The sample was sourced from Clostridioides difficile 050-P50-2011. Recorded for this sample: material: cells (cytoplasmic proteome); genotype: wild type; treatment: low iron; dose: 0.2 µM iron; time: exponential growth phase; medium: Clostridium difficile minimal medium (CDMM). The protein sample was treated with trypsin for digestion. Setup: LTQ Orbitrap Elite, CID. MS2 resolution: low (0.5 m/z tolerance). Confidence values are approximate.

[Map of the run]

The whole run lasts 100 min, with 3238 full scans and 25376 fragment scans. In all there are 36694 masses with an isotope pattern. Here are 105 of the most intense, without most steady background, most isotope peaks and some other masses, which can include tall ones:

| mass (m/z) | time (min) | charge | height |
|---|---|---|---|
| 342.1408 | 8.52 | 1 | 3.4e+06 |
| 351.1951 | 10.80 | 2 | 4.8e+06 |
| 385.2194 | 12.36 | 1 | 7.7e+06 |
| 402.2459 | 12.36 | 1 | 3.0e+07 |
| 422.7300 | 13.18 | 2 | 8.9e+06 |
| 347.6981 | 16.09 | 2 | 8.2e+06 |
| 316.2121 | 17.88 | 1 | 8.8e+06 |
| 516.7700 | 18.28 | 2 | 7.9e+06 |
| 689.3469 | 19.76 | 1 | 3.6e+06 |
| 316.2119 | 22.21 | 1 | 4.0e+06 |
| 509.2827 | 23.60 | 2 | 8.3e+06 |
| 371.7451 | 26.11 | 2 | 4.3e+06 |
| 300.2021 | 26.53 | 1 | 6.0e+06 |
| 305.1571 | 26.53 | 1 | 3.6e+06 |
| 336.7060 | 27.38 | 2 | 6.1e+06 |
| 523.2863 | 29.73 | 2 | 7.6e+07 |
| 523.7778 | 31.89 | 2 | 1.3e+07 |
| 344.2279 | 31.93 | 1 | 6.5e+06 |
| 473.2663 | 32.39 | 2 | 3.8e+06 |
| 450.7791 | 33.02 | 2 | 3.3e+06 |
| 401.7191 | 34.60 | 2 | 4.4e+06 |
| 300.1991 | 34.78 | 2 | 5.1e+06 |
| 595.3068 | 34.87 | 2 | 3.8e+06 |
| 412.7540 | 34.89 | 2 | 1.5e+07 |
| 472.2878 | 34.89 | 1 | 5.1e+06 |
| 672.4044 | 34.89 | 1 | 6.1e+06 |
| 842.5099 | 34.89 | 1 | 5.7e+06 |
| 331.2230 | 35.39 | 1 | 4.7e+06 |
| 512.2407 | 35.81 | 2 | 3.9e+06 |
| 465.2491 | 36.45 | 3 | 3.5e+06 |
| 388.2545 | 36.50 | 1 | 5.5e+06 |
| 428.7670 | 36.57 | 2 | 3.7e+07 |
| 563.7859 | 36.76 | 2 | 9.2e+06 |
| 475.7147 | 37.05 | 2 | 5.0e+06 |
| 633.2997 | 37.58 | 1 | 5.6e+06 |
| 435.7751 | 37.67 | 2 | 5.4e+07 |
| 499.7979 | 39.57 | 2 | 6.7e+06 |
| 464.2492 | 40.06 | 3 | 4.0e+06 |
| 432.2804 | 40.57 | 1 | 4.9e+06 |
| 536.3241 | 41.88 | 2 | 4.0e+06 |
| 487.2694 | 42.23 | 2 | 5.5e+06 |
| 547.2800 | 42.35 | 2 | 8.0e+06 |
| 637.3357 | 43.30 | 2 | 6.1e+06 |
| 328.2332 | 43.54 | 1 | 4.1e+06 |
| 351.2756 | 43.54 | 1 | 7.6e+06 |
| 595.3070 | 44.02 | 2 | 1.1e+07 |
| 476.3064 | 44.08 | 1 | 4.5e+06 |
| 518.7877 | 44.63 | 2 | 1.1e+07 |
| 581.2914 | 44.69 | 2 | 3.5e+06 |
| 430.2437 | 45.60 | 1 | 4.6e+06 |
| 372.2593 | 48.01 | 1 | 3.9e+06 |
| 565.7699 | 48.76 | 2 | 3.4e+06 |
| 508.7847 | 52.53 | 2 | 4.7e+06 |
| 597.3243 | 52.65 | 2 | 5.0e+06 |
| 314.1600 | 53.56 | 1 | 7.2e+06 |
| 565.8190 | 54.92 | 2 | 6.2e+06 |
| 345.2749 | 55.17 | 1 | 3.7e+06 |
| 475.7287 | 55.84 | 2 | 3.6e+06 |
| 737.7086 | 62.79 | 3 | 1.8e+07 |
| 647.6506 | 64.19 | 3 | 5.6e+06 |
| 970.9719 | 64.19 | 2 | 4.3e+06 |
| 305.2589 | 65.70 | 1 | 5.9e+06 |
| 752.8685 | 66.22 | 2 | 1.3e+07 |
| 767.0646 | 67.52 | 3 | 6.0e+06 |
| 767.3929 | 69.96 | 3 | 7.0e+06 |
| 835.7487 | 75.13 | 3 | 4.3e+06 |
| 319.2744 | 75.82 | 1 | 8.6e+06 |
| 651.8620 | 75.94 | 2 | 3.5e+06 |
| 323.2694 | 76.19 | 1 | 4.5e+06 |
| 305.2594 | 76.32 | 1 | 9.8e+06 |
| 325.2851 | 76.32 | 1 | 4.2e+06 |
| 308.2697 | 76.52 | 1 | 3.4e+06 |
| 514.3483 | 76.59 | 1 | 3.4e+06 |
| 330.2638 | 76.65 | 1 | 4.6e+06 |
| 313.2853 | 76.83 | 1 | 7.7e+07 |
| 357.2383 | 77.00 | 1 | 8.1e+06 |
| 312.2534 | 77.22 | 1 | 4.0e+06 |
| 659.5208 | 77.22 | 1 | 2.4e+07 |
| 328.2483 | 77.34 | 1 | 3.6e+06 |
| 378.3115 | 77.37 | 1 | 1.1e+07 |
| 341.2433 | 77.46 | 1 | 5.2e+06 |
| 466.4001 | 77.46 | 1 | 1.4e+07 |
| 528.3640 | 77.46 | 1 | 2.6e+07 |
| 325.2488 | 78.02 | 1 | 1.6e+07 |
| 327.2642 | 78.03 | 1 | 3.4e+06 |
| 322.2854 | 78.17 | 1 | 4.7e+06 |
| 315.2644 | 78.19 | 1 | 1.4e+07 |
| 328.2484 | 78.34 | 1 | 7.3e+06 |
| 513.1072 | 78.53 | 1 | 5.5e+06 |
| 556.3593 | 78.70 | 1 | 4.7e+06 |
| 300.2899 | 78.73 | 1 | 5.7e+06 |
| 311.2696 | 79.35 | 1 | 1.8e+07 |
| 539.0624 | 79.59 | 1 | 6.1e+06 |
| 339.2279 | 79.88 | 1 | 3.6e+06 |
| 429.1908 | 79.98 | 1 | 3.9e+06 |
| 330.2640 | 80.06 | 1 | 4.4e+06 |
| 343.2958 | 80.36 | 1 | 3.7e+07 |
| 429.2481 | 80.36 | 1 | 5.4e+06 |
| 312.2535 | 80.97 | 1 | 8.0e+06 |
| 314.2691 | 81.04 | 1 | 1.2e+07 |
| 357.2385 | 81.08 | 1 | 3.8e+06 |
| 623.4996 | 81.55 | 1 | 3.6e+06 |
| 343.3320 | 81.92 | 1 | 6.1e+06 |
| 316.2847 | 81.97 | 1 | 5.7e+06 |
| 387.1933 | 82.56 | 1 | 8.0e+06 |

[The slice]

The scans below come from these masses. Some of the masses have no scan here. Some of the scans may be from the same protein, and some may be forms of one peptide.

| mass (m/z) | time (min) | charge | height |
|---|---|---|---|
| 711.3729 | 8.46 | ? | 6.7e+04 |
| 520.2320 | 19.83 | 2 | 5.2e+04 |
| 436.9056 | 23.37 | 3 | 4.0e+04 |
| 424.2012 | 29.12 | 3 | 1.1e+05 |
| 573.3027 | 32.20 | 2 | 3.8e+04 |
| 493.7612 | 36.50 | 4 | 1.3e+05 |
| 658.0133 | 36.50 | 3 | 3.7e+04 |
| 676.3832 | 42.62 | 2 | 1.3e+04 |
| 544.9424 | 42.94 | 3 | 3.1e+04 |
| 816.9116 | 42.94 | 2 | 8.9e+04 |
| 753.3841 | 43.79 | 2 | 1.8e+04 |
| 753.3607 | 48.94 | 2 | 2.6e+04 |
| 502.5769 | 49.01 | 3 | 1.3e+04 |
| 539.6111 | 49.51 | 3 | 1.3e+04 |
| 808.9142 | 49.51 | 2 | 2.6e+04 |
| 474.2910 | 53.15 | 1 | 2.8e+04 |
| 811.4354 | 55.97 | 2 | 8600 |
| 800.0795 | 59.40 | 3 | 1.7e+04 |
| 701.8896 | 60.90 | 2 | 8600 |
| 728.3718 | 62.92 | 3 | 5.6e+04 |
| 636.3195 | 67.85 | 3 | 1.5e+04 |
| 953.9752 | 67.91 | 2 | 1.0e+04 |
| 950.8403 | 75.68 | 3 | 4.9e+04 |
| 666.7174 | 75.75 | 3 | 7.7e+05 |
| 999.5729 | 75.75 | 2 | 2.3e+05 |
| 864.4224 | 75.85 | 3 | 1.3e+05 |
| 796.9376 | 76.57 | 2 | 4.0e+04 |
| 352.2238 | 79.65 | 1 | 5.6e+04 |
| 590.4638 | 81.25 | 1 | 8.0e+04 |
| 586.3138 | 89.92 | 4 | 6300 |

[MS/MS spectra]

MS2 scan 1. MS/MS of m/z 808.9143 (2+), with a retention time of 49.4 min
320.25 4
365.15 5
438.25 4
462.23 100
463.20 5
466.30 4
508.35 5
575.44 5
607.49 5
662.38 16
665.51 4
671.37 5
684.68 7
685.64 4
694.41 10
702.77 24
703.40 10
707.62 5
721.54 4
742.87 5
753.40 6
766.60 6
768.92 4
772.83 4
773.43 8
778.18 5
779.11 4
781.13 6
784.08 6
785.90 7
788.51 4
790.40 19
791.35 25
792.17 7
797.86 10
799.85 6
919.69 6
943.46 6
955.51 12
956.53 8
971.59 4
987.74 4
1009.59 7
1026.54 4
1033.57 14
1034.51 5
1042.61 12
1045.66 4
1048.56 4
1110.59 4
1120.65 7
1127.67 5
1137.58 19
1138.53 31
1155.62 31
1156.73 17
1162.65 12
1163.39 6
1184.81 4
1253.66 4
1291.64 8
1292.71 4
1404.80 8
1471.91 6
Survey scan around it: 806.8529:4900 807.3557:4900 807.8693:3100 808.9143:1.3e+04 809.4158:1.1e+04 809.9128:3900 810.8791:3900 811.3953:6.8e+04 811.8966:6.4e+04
Peak annotations:
- y3, 365.15
- y4, 462.23
- y5, 575.44
- y6, 662.38
- y7, 790.40
- y9, 1033.57
- y10, 1162.65
- y11, 1291.64
- y12, 1404.80
- y12^2, 702.77
- b8, 955.51
- b9, 1042.61
- b10, 1155.62
- y7-17, 773.43
- b10-18, 1137.58
- b10-17, 1138.53
- a10, 1127.67
- y4 13C, 463.20
- b8 13C, 956.53
- y9 13C, 1034.51
- b10 13C, 1156.73
- y11 13C, 1292.71
Candidates:
1) IVLEENEQSLPMSK (99%)
Protein: D-proline reductase proprotein prdA (prdA, Q17ZY9)

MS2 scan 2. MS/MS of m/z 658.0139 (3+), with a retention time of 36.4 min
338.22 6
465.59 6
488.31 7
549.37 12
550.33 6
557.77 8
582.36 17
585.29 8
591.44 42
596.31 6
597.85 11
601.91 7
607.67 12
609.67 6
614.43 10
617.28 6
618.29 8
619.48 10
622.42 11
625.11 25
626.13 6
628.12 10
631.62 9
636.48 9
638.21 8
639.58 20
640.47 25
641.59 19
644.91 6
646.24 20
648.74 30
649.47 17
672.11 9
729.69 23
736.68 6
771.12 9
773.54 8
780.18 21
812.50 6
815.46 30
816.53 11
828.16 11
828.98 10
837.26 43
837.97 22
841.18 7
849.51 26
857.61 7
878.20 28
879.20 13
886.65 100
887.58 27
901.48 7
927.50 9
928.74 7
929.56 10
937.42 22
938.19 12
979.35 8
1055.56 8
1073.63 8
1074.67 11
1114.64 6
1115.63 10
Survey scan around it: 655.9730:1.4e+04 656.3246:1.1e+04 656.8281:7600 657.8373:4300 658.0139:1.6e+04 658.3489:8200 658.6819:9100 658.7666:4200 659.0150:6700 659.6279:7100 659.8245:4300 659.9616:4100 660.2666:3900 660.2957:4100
Peak annotations:
- y5, 614.43
- y7, 857.61
- y10^2, 607.67
- y11^2, 672.11
- y12^2, 729.69
- y13^2, 780.18
- y14^2, 837.26
- y15^2, 886.65
- y15^3, 591.44
- y16^2, 937.42
- y16^3, 625.11
- b10, 1115.63
- b11^2, 622.42
- b13^2, 736.68
- b15^2, 849.51
- y5-18, 596.31
- b10-18^2, 549.37
Candidates:
1) VTVNTDEEKVKDLPEQK (99%)
Protein: Sodium/glutamate symporter (SAMEA3375112_00015, A0A9X8RFB1)

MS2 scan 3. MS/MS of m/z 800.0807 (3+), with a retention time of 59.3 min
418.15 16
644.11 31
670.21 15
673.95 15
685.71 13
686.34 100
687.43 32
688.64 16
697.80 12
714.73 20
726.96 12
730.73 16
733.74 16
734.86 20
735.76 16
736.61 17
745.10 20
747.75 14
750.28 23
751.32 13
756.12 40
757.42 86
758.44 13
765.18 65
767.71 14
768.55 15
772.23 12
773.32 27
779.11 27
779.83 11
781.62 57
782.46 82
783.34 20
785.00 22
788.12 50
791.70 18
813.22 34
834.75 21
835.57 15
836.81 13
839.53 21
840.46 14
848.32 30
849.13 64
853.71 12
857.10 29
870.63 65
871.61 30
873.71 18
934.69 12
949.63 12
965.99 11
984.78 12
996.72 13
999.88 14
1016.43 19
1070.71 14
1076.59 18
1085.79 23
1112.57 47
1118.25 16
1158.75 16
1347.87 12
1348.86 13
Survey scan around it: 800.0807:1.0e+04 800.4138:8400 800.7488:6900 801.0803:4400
Peak annotations:
- y6, 686.34
- y8, 870.63
- y12^2, 644.11
- y18^2, 999.88
- b13^2, 714.73
- b14^2, 765.18
- b16^2, 857.10
- b14-18^2, 756.12
- y7 or b7, 757.42
- b21^2 or b10, 1112.57
- y6 13C, 687.43
- y8 13C, 871.61
Candidates:
1) SKQGIENEILSNNTLAPEDAVR (90%)
Protein: D-proline reductase proprotein prdA (prdA, Q17ZY9)

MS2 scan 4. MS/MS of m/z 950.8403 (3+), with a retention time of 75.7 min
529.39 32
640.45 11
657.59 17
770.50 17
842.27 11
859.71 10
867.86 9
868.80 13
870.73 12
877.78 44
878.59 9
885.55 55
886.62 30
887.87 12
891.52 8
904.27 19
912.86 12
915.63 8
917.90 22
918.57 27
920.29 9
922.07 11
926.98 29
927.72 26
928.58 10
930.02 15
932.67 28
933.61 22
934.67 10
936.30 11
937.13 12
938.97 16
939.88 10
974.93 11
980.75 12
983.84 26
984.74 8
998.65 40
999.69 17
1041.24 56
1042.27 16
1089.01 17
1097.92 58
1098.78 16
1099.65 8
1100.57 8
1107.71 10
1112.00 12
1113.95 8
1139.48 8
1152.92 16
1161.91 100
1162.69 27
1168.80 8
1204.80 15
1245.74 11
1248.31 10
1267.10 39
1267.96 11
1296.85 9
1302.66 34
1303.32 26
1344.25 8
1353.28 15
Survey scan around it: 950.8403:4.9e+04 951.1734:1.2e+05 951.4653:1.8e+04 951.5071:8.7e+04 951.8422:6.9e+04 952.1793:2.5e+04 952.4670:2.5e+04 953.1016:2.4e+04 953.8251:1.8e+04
Peak annotations:
- y5, 529.39
- y6, 657.59
- y7, 770.50
- y8, 885.55
- y9, 998.65
- y11, 1168.80
- y22^2, 1248.31
- b15^2, 877.78
- b16^2, 926.98
- b17^2, 983.84
- b18^2, 1041.24
- b19^2, 1097.92
- b20^2, 1161.91
- b22^2, 1267.10
- b23^2, 1302.66
- y6-17 or y12-18^2, 640.45
- y8 13C, 886.62
- y9 13C, 999.69
Candidates:
1) LEIITPDKYETYSEAVLDIQPIATK (90%)
Protein: D-proline reductase proprotein prdA (prdA, Q17ZY9)

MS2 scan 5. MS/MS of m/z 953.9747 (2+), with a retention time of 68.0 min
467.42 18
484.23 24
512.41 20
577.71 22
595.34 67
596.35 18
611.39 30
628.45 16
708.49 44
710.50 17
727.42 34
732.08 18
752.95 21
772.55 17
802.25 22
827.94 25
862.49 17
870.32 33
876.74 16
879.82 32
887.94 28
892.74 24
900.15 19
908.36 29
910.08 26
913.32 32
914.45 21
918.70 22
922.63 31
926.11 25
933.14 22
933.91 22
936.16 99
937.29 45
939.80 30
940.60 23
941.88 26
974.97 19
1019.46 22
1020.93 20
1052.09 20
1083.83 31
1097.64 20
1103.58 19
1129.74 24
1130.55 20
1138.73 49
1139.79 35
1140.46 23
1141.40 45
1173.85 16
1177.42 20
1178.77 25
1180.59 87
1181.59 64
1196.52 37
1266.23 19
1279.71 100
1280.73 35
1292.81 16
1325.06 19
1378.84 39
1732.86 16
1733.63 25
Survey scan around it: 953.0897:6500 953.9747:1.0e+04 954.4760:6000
Peak annotations:
- y4, 595.34
- y5, 708.49
- y9, 1180.59
- y10, 1279.71
- y11, 1378.84
- b6, 628.45
- b7, 727.42
- b15, 1732.86
- b5-17, 512.41
- b6-17, 611.39
- b7-17, 710.50
- y4 13C, 596.35
- y9 13C, 1181.59
- y10 13C, 1280.73
Candidates:
1) VDNSLVVDEEVIEQYR (90%)
Protein: D-proline reductase proprotein prdA (prdA, Q17ZY9)

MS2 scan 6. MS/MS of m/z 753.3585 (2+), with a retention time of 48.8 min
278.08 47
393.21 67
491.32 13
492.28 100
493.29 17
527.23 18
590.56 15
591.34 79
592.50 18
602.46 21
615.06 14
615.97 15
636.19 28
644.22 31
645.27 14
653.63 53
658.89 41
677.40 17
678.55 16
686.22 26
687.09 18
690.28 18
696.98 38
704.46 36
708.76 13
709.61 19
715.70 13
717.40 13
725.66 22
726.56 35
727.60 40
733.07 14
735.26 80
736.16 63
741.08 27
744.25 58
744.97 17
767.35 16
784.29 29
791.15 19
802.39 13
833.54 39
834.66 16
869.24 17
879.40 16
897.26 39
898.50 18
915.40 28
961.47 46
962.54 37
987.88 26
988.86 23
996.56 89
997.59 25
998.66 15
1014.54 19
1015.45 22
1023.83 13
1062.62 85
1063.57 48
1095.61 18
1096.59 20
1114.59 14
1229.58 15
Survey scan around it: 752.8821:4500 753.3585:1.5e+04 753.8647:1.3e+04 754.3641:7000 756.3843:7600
Peak annotations:
- y2, 278.08
- y3, 393.21
- y4, 492.28
- y5, 591.34
- y6, 704.46
- y7, 833.54
- y8, 961.47
- y9, 1062.62
- y11^2, 653.63
- b7, 802.39
- b8, 915.40
- b9, 1014.54
- b5-18, 527.23
- b7-18, 784.29
- b10-18, 1095.61
- b10-17, 1096.59
- prec-18^2, 744.25
- y4 13C, 493.29
- y5 13C, 592.50
- y7 13C, 834.66
- y9 13C, 1063.57
Candidates:
1) EANETQELVVDMK (99%)
Protein: D-proline reductase proprotein prdA (prdA, Q17ZY9)

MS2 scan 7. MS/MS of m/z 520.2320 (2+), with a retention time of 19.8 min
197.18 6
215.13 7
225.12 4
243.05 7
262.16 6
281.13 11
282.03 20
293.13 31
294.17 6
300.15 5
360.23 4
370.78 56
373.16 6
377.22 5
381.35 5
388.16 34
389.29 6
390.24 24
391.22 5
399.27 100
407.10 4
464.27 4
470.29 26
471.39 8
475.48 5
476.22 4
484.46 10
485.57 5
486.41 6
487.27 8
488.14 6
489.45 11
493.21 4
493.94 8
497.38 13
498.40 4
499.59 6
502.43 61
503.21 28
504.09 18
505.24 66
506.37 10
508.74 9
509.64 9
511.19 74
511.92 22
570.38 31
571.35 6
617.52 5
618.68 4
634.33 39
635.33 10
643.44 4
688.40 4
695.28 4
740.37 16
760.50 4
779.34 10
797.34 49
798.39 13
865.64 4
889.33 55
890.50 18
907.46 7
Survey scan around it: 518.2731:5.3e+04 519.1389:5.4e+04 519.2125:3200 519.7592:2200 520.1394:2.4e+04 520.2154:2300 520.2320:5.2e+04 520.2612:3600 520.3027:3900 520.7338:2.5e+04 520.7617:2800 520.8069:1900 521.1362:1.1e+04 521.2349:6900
Peak annotations:
- y2, 262.16
- y3, 377.22
- y4, 505.24
- y5, 634.33
- y6, 797.34
- y6^2, 399.27
- b2, 243.05
- b7, 907.46
- y4-18, 487.27
- y6-18, 779.34
- b2-18, 225.12
- b3-18, 388.16
- b6-18, 760.50
- b7-18, 889.33
- a2, 215.13
- prec-18^2, 511.19
- b3-18 13C, 389.29
- y4 13C, 506.37
- y5 13C, 635.33
- y6 13C, 798.39
- b7-18 13C, 890.50
Candidates:
1) EIYEKDEN (99%)
Protein: D-proline reductase proprotein prdA (prdA, Q17ZY9)

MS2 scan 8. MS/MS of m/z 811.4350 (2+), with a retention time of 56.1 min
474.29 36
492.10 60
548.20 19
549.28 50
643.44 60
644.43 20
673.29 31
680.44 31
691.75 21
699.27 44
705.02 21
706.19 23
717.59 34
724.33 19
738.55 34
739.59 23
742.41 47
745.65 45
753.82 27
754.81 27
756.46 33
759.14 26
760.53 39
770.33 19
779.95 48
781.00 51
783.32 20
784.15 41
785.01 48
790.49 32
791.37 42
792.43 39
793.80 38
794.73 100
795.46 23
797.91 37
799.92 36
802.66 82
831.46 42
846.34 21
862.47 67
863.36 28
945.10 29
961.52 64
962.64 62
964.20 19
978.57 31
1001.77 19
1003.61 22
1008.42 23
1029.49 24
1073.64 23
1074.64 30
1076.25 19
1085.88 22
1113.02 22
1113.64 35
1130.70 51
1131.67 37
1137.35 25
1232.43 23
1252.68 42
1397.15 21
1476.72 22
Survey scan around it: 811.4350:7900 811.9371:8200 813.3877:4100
Peak annotations:
- y5, 549.28
- y7, 791.37
- y8, 862.47
- y9, 961.52
- y10, 1074.64
- y13^2, 673.29
- b5, 548.20
- b7, 760.53
- b8, 831.46
- b10, 1073.64
- b11, 1130.70
- b6-18, 643.44
- prec-18^2, 802.66
- b6-18 13C, 644.43
- y8 13C, 863.36
- b11 13C, 1131.67
Candidates:
1) LYIASIVANQGPTM[Oxidation]K (99%)
Protein: Large ribosomal subunit protein uL22 (rplV, Q18CG1)

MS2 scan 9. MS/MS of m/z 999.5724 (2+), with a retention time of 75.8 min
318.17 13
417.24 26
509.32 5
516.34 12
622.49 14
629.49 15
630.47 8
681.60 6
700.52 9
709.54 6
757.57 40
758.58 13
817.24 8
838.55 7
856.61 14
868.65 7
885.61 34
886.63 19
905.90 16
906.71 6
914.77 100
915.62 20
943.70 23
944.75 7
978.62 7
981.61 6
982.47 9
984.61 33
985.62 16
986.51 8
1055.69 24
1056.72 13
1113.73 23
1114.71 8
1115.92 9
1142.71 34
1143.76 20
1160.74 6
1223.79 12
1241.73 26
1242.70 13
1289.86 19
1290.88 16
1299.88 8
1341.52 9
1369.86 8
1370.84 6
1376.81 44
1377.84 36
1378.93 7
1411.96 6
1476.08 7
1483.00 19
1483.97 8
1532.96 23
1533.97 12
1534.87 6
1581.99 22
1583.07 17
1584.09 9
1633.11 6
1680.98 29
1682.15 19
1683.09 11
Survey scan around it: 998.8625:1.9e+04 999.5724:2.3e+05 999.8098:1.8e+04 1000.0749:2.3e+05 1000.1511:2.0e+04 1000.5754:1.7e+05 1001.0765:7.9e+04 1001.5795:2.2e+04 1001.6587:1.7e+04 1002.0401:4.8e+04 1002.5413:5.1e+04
Peak annotations:
- y3, 318.17
- y4, 417.24
- y5, 516.34
- y6, 629.49
- y7, 700.52
- y8, 757.57
- y9, 885.61
- y10, 984.61
- y11, 1055.69
- y12, 1142.71
- y13, 1289.86
- y14, 1376.81
- y15, 1476.08
- y16, 1532.96
- y19^2, 914.77
- b7, 622.49
- b8, 709.54
- b9, 856.61
- b10, 943.70
- b12, 1113.73
- b13, 1241.73
- b15, 1369.86
- b16, 1483.00
- b17, 1581.99
- b18, 1680.98
- y9-17, 868.65
- b9-18, 838.55
- b13-18, 1223.79
- a8, 681.60
- y6 13C, 630.47
- y8 13C, 758.58
- y9 13C, 886.63
- b10 13C, 944.75
- y10 13C, 985.62
- y11 13C, 1056.72
- b12 13C, 1114.71
- y12 13C, 1143.76
- b13 13C, 1242.70
- y13 13C, 1290.88
- b15 13C, 1370.84
- y14 13C, 1377.84
- b16 13C, 1483.97
- y16 13C, 1533.97
- b17 13C, 1583.07
- b18 13C, 1682.15
Candidates:
1) GIPVVGVSFSAVQGALVVGNK (99%)
Protein: D-proline reductase proprotein prdA (prdA, Q17ZY9)

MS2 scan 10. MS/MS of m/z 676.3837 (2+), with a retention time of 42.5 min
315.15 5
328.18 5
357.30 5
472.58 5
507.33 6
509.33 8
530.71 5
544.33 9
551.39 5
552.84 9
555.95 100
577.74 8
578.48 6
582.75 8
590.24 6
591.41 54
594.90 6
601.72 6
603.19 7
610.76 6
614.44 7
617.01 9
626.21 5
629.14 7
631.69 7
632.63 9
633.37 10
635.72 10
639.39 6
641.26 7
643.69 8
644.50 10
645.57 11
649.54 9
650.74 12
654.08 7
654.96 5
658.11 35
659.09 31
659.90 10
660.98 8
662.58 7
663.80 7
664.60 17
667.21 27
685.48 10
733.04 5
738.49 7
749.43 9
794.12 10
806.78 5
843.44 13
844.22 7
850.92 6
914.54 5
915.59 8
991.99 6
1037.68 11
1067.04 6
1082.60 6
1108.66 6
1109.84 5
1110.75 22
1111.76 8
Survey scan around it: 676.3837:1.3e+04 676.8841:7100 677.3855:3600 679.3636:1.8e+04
Peak annotations:
- y3, 315.15
- y6, 614.44
- y7, 685.48
- y9, 843.44
- y10, 914.54
- y12, 1110.75
- y12^2, 555.95
- y13^2, 591.41
- b6, 509.33
- b12, 1037.68
- b13, 1108.66
- b7-18, 578.48
- b8-18, 649.54
- a8, 639.39
- b13 13C, 1109.84
- y12 13C, 1111.76
Candidates:
1) VAAPVASAAAEVAPK (99%)
Protein: D-proline reductase proprotein prdA (prdA, Q17ZY9)

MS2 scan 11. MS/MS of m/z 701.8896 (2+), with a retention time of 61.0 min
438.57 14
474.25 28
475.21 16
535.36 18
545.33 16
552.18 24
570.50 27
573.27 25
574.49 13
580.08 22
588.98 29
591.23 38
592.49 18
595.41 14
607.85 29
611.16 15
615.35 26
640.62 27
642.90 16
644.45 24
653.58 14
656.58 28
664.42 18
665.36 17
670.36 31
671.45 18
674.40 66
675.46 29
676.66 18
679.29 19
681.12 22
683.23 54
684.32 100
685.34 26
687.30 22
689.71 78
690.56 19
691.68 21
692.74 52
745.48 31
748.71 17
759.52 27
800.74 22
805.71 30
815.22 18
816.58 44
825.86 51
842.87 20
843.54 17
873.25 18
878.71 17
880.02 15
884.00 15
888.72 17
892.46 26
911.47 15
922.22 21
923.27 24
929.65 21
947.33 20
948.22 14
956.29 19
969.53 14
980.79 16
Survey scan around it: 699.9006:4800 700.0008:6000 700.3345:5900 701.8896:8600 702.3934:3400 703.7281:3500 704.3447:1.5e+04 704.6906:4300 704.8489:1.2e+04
Peak annotations:
- y4, 474.25
- y5, 573.27
- y6, 644.45
- y7, 745.48
- y8, 816.58
- b8, 759.52
- b10, 929.65
- b10-18, 911.47
- prec-18^2, 692.74
Candidates:
1) LITGAMATAVIEGR (99%)
Protein: Small ribosomal subunit protein uS2 (rpsB, Q185S8)

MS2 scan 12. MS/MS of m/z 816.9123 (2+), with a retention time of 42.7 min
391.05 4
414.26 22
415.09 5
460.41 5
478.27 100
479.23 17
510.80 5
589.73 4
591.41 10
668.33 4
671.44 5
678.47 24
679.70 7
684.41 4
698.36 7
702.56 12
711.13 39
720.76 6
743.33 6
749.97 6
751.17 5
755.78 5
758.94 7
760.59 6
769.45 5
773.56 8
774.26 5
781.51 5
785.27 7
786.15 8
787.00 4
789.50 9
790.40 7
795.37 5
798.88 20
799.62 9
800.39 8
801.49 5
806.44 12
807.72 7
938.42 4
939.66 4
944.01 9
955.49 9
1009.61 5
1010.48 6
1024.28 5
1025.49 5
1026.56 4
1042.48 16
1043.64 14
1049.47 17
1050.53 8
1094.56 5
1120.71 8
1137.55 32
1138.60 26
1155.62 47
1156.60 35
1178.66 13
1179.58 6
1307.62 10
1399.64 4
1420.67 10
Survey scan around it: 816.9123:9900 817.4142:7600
Compared with scan 1, the neutral mass is about 16.00 Da heavier. Recurring here: that scan's b8, b9 and b10. Shifted by that mass: scan 1's y4 to 478.27, y5 to 591.41, y6 to 678.47, y7 to 806.44, y9 to 1049.47.
Peak annotations:
- y4, 478.27
- y5, 591.41
- y6, 678.47
- y7, 806.44
- y9, 1049.47
- y10, 1178.66
- y11, 1307.62
- y12, 1420.67
- y12^2, 711.13
- y13^2, 760.59
- b6, 698.36
- b8, 955.49
- b9, 1042.48
- b10, 1155.62
- b12, 1399.64
- y7-17, 789.50
- b8-17, 938.42
- b10-18, 1137.55
- y4 13C, 479.23
- y9 13C, 1050.53
- b10 13C, 1156.60
- y10 13C, 1179.58
Candidates:
1) IVLEENEQSLPM[Oxidation]SK (99%)
Protein: D-proline reductase proprotein prdA (prdA, Q17ZY9)

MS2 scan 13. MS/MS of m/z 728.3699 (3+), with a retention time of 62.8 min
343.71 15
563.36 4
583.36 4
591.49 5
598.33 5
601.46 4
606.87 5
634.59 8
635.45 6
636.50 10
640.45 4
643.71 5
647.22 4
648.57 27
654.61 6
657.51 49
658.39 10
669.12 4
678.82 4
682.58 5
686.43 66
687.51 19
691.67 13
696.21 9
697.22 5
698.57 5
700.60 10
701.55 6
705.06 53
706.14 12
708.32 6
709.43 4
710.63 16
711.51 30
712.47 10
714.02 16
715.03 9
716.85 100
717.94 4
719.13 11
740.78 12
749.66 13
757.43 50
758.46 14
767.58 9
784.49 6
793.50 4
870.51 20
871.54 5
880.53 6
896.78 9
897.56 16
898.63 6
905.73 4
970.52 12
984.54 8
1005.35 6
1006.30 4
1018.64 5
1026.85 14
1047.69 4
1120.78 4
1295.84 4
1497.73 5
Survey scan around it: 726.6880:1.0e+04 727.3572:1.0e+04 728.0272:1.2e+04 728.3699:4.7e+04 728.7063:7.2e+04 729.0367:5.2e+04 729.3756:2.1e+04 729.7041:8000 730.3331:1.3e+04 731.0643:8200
Relative to scan 3, the neutral mass is about 215.13 Da lighter. The peaks in common include scan 3's y6 and y8. Shifted by that mass, divided by the ion's charge: scan 3's b13^2 to 606.87 (b11^2 here), b14^2 to 657.51 (b12^2 here), b16^2 to 749.66 (b14^2 here).
Peak annotations:
- y6, 686.43
- y6^2, 343.71
- y7, 757.43
- y8, 870.51
- y13^2, 700.60
- b7, 784.49
- b8, 897.56
- b9, 984.54
- b11^2, 606.87
- b12^2, 657.51
- b13^2, 714.02
- b14, 1497.73
- b14^2, 749.66
- b19^2, 1005.35
- y11-18^2, 591.49
- y13-18^2, 691.67
- b8-17, 880.53
- b12-18^2, 648.57
- b13-18^2, 705.06
- y6 13C, 687.51
- y7 13C, 758.46
- y8 13C, 871.54
- b8 13C, 898.63
Candidates:
1) QGIENEILSNNTLAPEDAVR (90%)
Protein: D-proline reductase proprotein prdA (prdA, Q17ZY9)

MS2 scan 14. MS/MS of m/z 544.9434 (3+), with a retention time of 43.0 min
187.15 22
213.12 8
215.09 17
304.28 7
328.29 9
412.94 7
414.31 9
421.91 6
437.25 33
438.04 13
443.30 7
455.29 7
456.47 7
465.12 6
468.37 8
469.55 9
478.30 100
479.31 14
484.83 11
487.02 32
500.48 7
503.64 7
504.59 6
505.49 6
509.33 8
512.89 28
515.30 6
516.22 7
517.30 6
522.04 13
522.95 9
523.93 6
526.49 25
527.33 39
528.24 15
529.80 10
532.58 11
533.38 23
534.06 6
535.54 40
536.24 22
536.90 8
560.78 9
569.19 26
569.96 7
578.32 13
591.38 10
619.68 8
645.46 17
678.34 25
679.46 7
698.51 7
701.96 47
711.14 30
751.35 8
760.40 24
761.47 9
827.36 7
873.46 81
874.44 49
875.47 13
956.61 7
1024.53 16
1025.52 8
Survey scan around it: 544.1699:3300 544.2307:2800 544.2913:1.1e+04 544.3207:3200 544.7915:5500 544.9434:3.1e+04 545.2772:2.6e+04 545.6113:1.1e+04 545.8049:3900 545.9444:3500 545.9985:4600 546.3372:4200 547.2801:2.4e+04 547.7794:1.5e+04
The same neutral mass as scan 12, at another charge and at about the same time. Shared peaks include scan 12's b6, y5, y6, y12^2 and y13^2.
Peak annotations:
- y5, 591.38
- y6, 678.34
- y8^2, 468.37
- y12^2, 711.14
- y13^2, 760.40
- b2, 213.12
- b4, 455.29
- b6, 698.51
- b7, 827.36
- b7^2, 414.31
- b9^2, 522.04
- b10^2, 578.32
- y11-18^2, 645.46
- y12-18^2, 701.96
- b4-18, 437.25
- b9-18, 1024.53
- b9-18^2, 512.89
- y4 or b8^2, 478.30
- y6 13C, 679.46
Candidates:
1) IVLEENEQSLPM[Oxidation]SK (99%)
Protein: D-proline reductase proprotein prdA (prdA, Q17ZY9)

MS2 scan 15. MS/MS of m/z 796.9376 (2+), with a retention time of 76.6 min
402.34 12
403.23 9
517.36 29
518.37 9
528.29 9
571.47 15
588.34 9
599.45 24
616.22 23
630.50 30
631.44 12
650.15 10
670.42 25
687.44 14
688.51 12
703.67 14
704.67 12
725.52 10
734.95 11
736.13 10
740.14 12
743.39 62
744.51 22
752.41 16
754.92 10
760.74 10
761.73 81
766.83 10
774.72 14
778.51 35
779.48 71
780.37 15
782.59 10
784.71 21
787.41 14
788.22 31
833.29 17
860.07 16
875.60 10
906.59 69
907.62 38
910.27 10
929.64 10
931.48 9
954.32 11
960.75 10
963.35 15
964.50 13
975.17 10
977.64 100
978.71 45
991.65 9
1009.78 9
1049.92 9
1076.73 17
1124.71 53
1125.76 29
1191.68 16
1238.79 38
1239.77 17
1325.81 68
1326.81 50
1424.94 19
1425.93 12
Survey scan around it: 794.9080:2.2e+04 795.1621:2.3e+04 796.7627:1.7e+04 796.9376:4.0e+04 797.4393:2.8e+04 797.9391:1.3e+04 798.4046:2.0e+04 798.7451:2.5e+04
Peak annotations:
- y4, 402.34
- y5, 517.36
- y6, 630.50
- y7, 743.39
- y8, 906.59
- y9, 977.64
- y10, 1124.71
- y11, 1238.79
- y12, 1325.81
- y13, 1424.94
- y14^2, 761.73
- b7, 687.44
- b10, 1076.73
- b11, 1191.68
- y7-18, 725.52
- b6-17, 599.45
- b7-17, 670.42
- a6, 588.34
- prec-18^2, 788.22
- y5 13C, 518.37
- y6 13C, 631.44
- y7 13C, 744.51
- y8 13C, 907.62
- y9 13C, 978.71
- y10 13C, 1125.76
- y11 13C, 1239.77
- y12 13C, 1326.81
- y13 13C, 1425.93
Candidates:
1) APVSNFAYLIDAIAK (99%)
Protein: Large ribosomal subunit protein uL10 (rplJ, Q18CE8)

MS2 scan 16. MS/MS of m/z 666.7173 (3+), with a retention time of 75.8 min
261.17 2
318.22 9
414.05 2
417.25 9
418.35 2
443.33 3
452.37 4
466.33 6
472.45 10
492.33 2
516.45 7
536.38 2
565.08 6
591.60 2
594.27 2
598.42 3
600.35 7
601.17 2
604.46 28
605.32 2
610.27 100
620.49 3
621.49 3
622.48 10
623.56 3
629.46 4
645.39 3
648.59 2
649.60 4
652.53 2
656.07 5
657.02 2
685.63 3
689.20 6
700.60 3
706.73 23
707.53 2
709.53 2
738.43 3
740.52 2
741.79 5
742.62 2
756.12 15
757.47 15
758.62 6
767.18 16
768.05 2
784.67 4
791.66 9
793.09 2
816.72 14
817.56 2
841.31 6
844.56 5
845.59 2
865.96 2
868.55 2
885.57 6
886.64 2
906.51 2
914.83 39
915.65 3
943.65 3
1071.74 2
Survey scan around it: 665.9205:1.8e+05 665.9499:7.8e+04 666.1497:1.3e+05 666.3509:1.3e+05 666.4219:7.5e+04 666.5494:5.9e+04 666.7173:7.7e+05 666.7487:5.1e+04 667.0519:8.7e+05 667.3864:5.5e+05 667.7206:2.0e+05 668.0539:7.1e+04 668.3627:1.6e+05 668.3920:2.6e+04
The same neutral mass as scan 9, in a different charge state and at about the same time. Shared peaks include that scan's y3, y4, y5, y6, y7, y8, y9 and y19^2.
Peak annotations:
- y2, 261.17
- y3, 318.22
- y4, 417.25
- y5, 516.45
- y6, 629.46
- y7, 700.60
- y8, 757.47
- y9, 885.57
- y9^2, 443.33
- y13^2, 645.39
- y15^2, 738.43
- y16^2, 767.18
- y17^2, 816.72
- y19^2, 914.83
- b5, 466.33
- b7, 622.48
- b10, 943.65
- b10^2, 472.45
- b17^2, 791.66
- b7-18, 604.46
- y4 13C, 418.35
- b7-18 13C, 605.32
- b7 13C, 623.56
- y8 13C, 758.62
- y9 13C, 886.64
Candidates:
1) GIPVVGVSFSAVQGALVVGNK (99%)
Protein: D-proline reductase proprotein prdA (prdA, Q17ZY9)

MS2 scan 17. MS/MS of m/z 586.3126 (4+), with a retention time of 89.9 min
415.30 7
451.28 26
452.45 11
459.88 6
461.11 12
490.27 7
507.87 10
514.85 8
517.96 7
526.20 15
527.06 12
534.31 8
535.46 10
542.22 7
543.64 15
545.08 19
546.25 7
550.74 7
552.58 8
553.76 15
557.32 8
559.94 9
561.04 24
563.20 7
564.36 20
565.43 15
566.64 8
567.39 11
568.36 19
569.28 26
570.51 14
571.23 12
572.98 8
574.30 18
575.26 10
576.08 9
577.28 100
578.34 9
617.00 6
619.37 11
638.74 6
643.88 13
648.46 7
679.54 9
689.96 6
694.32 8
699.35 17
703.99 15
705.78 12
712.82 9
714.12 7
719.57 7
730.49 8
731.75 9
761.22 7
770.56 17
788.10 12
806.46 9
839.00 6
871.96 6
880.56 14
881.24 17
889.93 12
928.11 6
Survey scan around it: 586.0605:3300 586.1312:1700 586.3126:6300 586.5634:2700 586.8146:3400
Peak annotations:
- y3, 451.28
- y4, 564.36
- b15^2, 839.00
- y7-17, 806.46
- b5-18, 567.39
Candidates:
1) IDKVEFADETKIEGTTLYIR at M+1 (30%)
2) something unlisted (70%)
Protein: D-proline reductase proprotein prdA (prdA, Q17ZY9), if the peptide is right

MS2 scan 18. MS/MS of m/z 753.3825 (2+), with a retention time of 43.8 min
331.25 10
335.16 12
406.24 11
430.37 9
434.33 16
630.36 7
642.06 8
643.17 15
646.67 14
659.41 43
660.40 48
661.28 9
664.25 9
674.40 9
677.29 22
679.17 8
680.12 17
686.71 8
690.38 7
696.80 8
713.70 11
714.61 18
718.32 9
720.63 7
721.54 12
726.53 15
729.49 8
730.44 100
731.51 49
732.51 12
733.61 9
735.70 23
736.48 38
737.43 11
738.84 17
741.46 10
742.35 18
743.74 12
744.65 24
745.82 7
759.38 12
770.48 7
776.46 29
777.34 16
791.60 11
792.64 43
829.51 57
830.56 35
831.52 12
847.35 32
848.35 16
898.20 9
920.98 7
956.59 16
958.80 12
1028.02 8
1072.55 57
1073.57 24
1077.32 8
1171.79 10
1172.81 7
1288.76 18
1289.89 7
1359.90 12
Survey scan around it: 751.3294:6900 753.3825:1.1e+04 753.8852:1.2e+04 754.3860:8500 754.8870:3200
Peak annotations:
- y3, 331.25
- y4, 430.37
- y6, 659.41
- y7, 730.44
- y8, 829.51
- y10, 1072.55
- y11, 1171.79
- b3, 335.16
- b4, 434.33
- b6, 677.29
- b7, 776.46
- b8, 847.35
- b12, 1288.76
- b7-17, 759.38
- a4, 406.24
- prec-18^2, 744.65
- y7 13C, 731.51
- b7 13C, 777.34
- y8 13C, 830.56
- b8 13C, 848.35
- y10 13C, 1073.57
- y11 13C, 1172.81
- b12 13C, 1289.89
Candidates:
1) GYNVNEVANN[Deamidated]VIAK (70%)
2) GYNVNEVAN[Deamidated]NVIAK (25%)
Positional isomers that this scan does not fully resolve.
Protein: ABC transporter, permease protein (BN1095_340293, A0A069AVP4)

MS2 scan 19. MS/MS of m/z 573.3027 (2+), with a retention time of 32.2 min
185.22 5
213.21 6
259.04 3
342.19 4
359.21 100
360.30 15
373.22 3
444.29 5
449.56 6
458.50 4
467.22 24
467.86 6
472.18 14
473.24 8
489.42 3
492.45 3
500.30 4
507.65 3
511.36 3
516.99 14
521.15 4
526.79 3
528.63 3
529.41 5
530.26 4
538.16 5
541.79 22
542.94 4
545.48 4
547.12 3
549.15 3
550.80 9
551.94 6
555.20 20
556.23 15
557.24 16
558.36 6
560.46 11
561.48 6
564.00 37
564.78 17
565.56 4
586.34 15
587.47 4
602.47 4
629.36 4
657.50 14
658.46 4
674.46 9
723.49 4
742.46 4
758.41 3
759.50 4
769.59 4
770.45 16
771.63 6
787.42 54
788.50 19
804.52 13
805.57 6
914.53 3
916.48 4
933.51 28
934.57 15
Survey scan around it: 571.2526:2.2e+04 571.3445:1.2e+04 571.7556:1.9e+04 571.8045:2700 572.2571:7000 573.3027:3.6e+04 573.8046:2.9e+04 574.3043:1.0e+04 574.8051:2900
Peak annotations:
- y3, 359.21
- y4, 472.18
- y5, 586.34
- y6, 657.50
- y7, 804.52
- y8, 933.51
- y8^2, 467.22
- y9^2, 516.99
- b2, 213.21
- b4, 489.42
- b5, 560.46
- b6, 674.46
- b7, 787.42
- y8-17, 916.48
- b7-18, 769.59
- b7-17, 770.45
- a2, 185.22
- a7, 759.50
- prec-18^2, 564.00
- y3 13C, 360.30
- y5 13C, 587.47
- y6 13C, 658.46
- b7-17 13C, 771.63
- b7 13C, 788.50
- y7 13C, 805.57
- y8 13C, 934.57
Candidates:
1) IVEM[Oxidation]ANIPSR (99%)
Protein: Large ribosomal subunit protein uL10 (rplJ, Q18CE8)

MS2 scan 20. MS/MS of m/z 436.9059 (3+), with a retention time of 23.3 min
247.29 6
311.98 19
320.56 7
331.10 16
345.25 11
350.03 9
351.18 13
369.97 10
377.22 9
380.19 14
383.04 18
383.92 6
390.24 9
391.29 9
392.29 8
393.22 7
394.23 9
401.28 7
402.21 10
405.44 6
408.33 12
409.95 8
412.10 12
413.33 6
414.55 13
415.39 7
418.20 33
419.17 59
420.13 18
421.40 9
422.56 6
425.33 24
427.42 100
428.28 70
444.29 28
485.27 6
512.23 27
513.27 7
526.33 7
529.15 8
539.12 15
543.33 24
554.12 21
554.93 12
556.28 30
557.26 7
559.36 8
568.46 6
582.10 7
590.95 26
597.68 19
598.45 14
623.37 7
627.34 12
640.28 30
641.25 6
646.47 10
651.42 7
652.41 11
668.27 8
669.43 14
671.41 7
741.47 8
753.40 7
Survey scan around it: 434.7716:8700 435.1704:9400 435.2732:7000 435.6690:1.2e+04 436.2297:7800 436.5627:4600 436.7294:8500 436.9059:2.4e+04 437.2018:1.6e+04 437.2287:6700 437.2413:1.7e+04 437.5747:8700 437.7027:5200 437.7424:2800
Peak annotations:
- y3, 383.04
- y4, 512.23
- y5, 640.28
- y5^2, 320.56
- y6, 753.40
- y6^2, 377.22
- y9^2, 526.33
- y10^2, 590.95
- b4, 485.27
- b5, 556.28
- b6, 669.43
- y3 13C, 383.92
- y4 13C, 513.27
- b5 13C, 557.26
- y5 13C, 641.25
Candidates:
1) KENIAIQEAHR (99%)
Protein: Small ribosomal subunit protein uS2 (rpsB, Q185S8)

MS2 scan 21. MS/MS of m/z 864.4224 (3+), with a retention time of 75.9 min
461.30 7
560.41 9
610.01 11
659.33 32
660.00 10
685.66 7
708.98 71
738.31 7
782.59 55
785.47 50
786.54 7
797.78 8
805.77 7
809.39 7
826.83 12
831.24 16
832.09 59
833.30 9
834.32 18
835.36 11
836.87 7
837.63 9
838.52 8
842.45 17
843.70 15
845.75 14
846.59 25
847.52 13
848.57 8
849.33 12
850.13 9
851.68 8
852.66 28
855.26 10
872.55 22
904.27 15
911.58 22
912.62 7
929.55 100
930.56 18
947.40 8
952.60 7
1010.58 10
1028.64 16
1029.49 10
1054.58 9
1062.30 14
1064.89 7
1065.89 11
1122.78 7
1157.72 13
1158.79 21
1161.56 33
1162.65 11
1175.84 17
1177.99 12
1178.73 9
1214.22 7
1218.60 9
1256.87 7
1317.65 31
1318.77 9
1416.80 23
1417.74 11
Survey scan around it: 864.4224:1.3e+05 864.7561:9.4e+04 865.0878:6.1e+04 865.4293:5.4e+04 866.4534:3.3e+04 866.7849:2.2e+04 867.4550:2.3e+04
Peak annotations:
- y4, 461.30
- y5, 560.41
- y7, 785.47
- y8, 872.55
- y9, 929.55
- y10, 1028.64
- y21^2, 1122.78
- b7, 834.32
- b10, 1161.56
- b11, 1218.60
- b11^2, 610.01
- b12, 1317.65
- b12^2, 659.33
- b13, 1416.80
- b13^2, 708.98
- b14^2, 782.59
- b15^2, 832.09
- b17^2, 904.27
- b18^2, 952.60
- b22^2, 1158.79
- y9-18, 911.58
- y10-18, 1010.58
- y11-18, 1157.72
- b16-18^2, 851.68
- b23-18^2, 1214.22
- y7 13C, 786.54
- b7 13C, 835.36
- y9-18 13C, 912.62
- y9 13C, 930.56
- y10 13C, 1029.49
- b10 13C, 1162.65
- b12 13C, 1318.77
- b13 13C, 1417.74
Candidates:
1) AM[Oxidation]EDEEIDLVGVVFVGSPQVNAEK (99%)
Protein: D-proline reductase proprotein prdA (prdA, Q17ZY9)

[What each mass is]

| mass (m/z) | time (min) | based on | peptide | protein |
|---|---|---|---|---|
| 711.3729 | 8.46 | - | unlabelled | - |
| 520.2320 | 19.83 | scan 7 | EIYEKDEN | prdA |
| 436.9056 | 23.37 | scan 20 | KENIAIQEAHR | rpsB |
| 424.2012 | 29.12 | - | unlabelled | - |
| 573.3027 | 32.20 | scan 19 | IVEM[Oxidation]ANIPSR | rplJ |
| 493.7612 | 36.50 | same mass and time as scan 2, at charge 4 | VTVNTDEEKVKDLPEQK | Sodium/glutamate symporter (A0A9X8RFB1) |
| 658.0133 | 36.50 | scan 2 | VTVNTDEEKVKDLPEQK | Sodium/glutamate symporter (A0A9X8RFB1) |
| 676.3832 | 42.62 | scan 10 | VAAPVASAAAEVAPK | prdA |
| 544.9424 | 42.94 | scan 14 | IVLEENEQSLPM[Oxidation]SK | prdA |
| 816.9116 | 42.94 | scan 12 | IVLEENEQSLPM[Oxidation]SK | prdA |
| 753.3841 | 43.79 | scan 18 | GYNVNEVANN[Deamidated]VIAK (site uncertain) | ABC transporter, permease protein (A0A069AVP4) |
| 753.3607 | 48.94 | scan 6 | EANETQELVVDMK | prdA |
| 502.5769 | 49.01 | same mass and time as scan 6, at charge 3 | EANETQELVVDMK | prdA |
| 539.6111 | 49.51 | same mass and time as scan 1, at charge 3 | IVLEENEQSLPMSK | prdA |
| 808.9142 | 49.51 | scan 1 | IVLEENEQSLPMSK | prdA |
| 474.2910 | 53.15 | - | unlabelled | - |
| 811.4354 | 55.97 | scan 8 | LYIASIVANQGPTM[Oxidation]K | rplV |
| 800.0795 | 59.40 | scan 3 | SKQGIENEILSNNTLAPEDAVR | prdA |
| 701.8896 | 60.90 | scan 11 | LITGAMATAVIEGR | rpsB |
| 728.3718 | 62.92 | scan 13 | QGIENEILSNNTLAPEDAVR | prdA |
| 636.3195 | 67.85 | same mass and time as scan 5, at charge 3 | VDNSLVVDEEVIEQYR | prdA |
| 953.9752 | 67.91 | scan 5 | VDNSLVVDEEVIEQYR | prdA |
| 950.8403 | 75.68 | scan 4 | LEIITPDKYETYSEAVLDIQPIATK | prdA |
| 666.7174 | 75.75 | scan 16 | GIPVVGVSFSAVQGALVVGNK | prdA |
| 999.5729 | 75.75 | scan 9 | GIPVVGVSFSAVQGALVVGNK | prdA |
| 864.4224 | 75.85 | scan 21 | AM[Oxidation]EDEEIDLVGVVFVGSPQVNAEK | prdA |
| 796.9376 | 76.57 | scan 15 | APVSNFAYLIDAIAK | rplJ |
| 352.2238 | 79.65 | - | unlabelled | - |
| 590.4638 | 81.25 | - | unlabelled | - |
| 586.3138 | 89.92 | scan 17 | IDKVEFADETKIEGTTLYIR at M+1 (only a guess) | prdA, if the peptide is right |

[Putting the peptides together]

- Scans 1, 3, 4, 5, 6, 7, 9, 10, 12, 13, 14, 16 and 21: 10 peptides of D-proline reductase proprotein prdA (prdA, Q17ZY9). These scans cover residues 151-165, 209-246, 343-358, 442-465, 509-529, 540-561, 602-615 and 619-626 of its 626 residues. Scan 17 may belong here too.
- Scans 11 and 20: 2 peptides of Small ribosomal subunit protein uS2 (rpsB, Q185S8). These scans cover residues 168-178 and 212-225 of its 237 residues.
- Scans 15 and 19: 2 peptides of Large ribosomal subunit protein uL10 (rplJ, Q18CE8). These scans cover residues 124-133 and 146-160 of its 168 residues.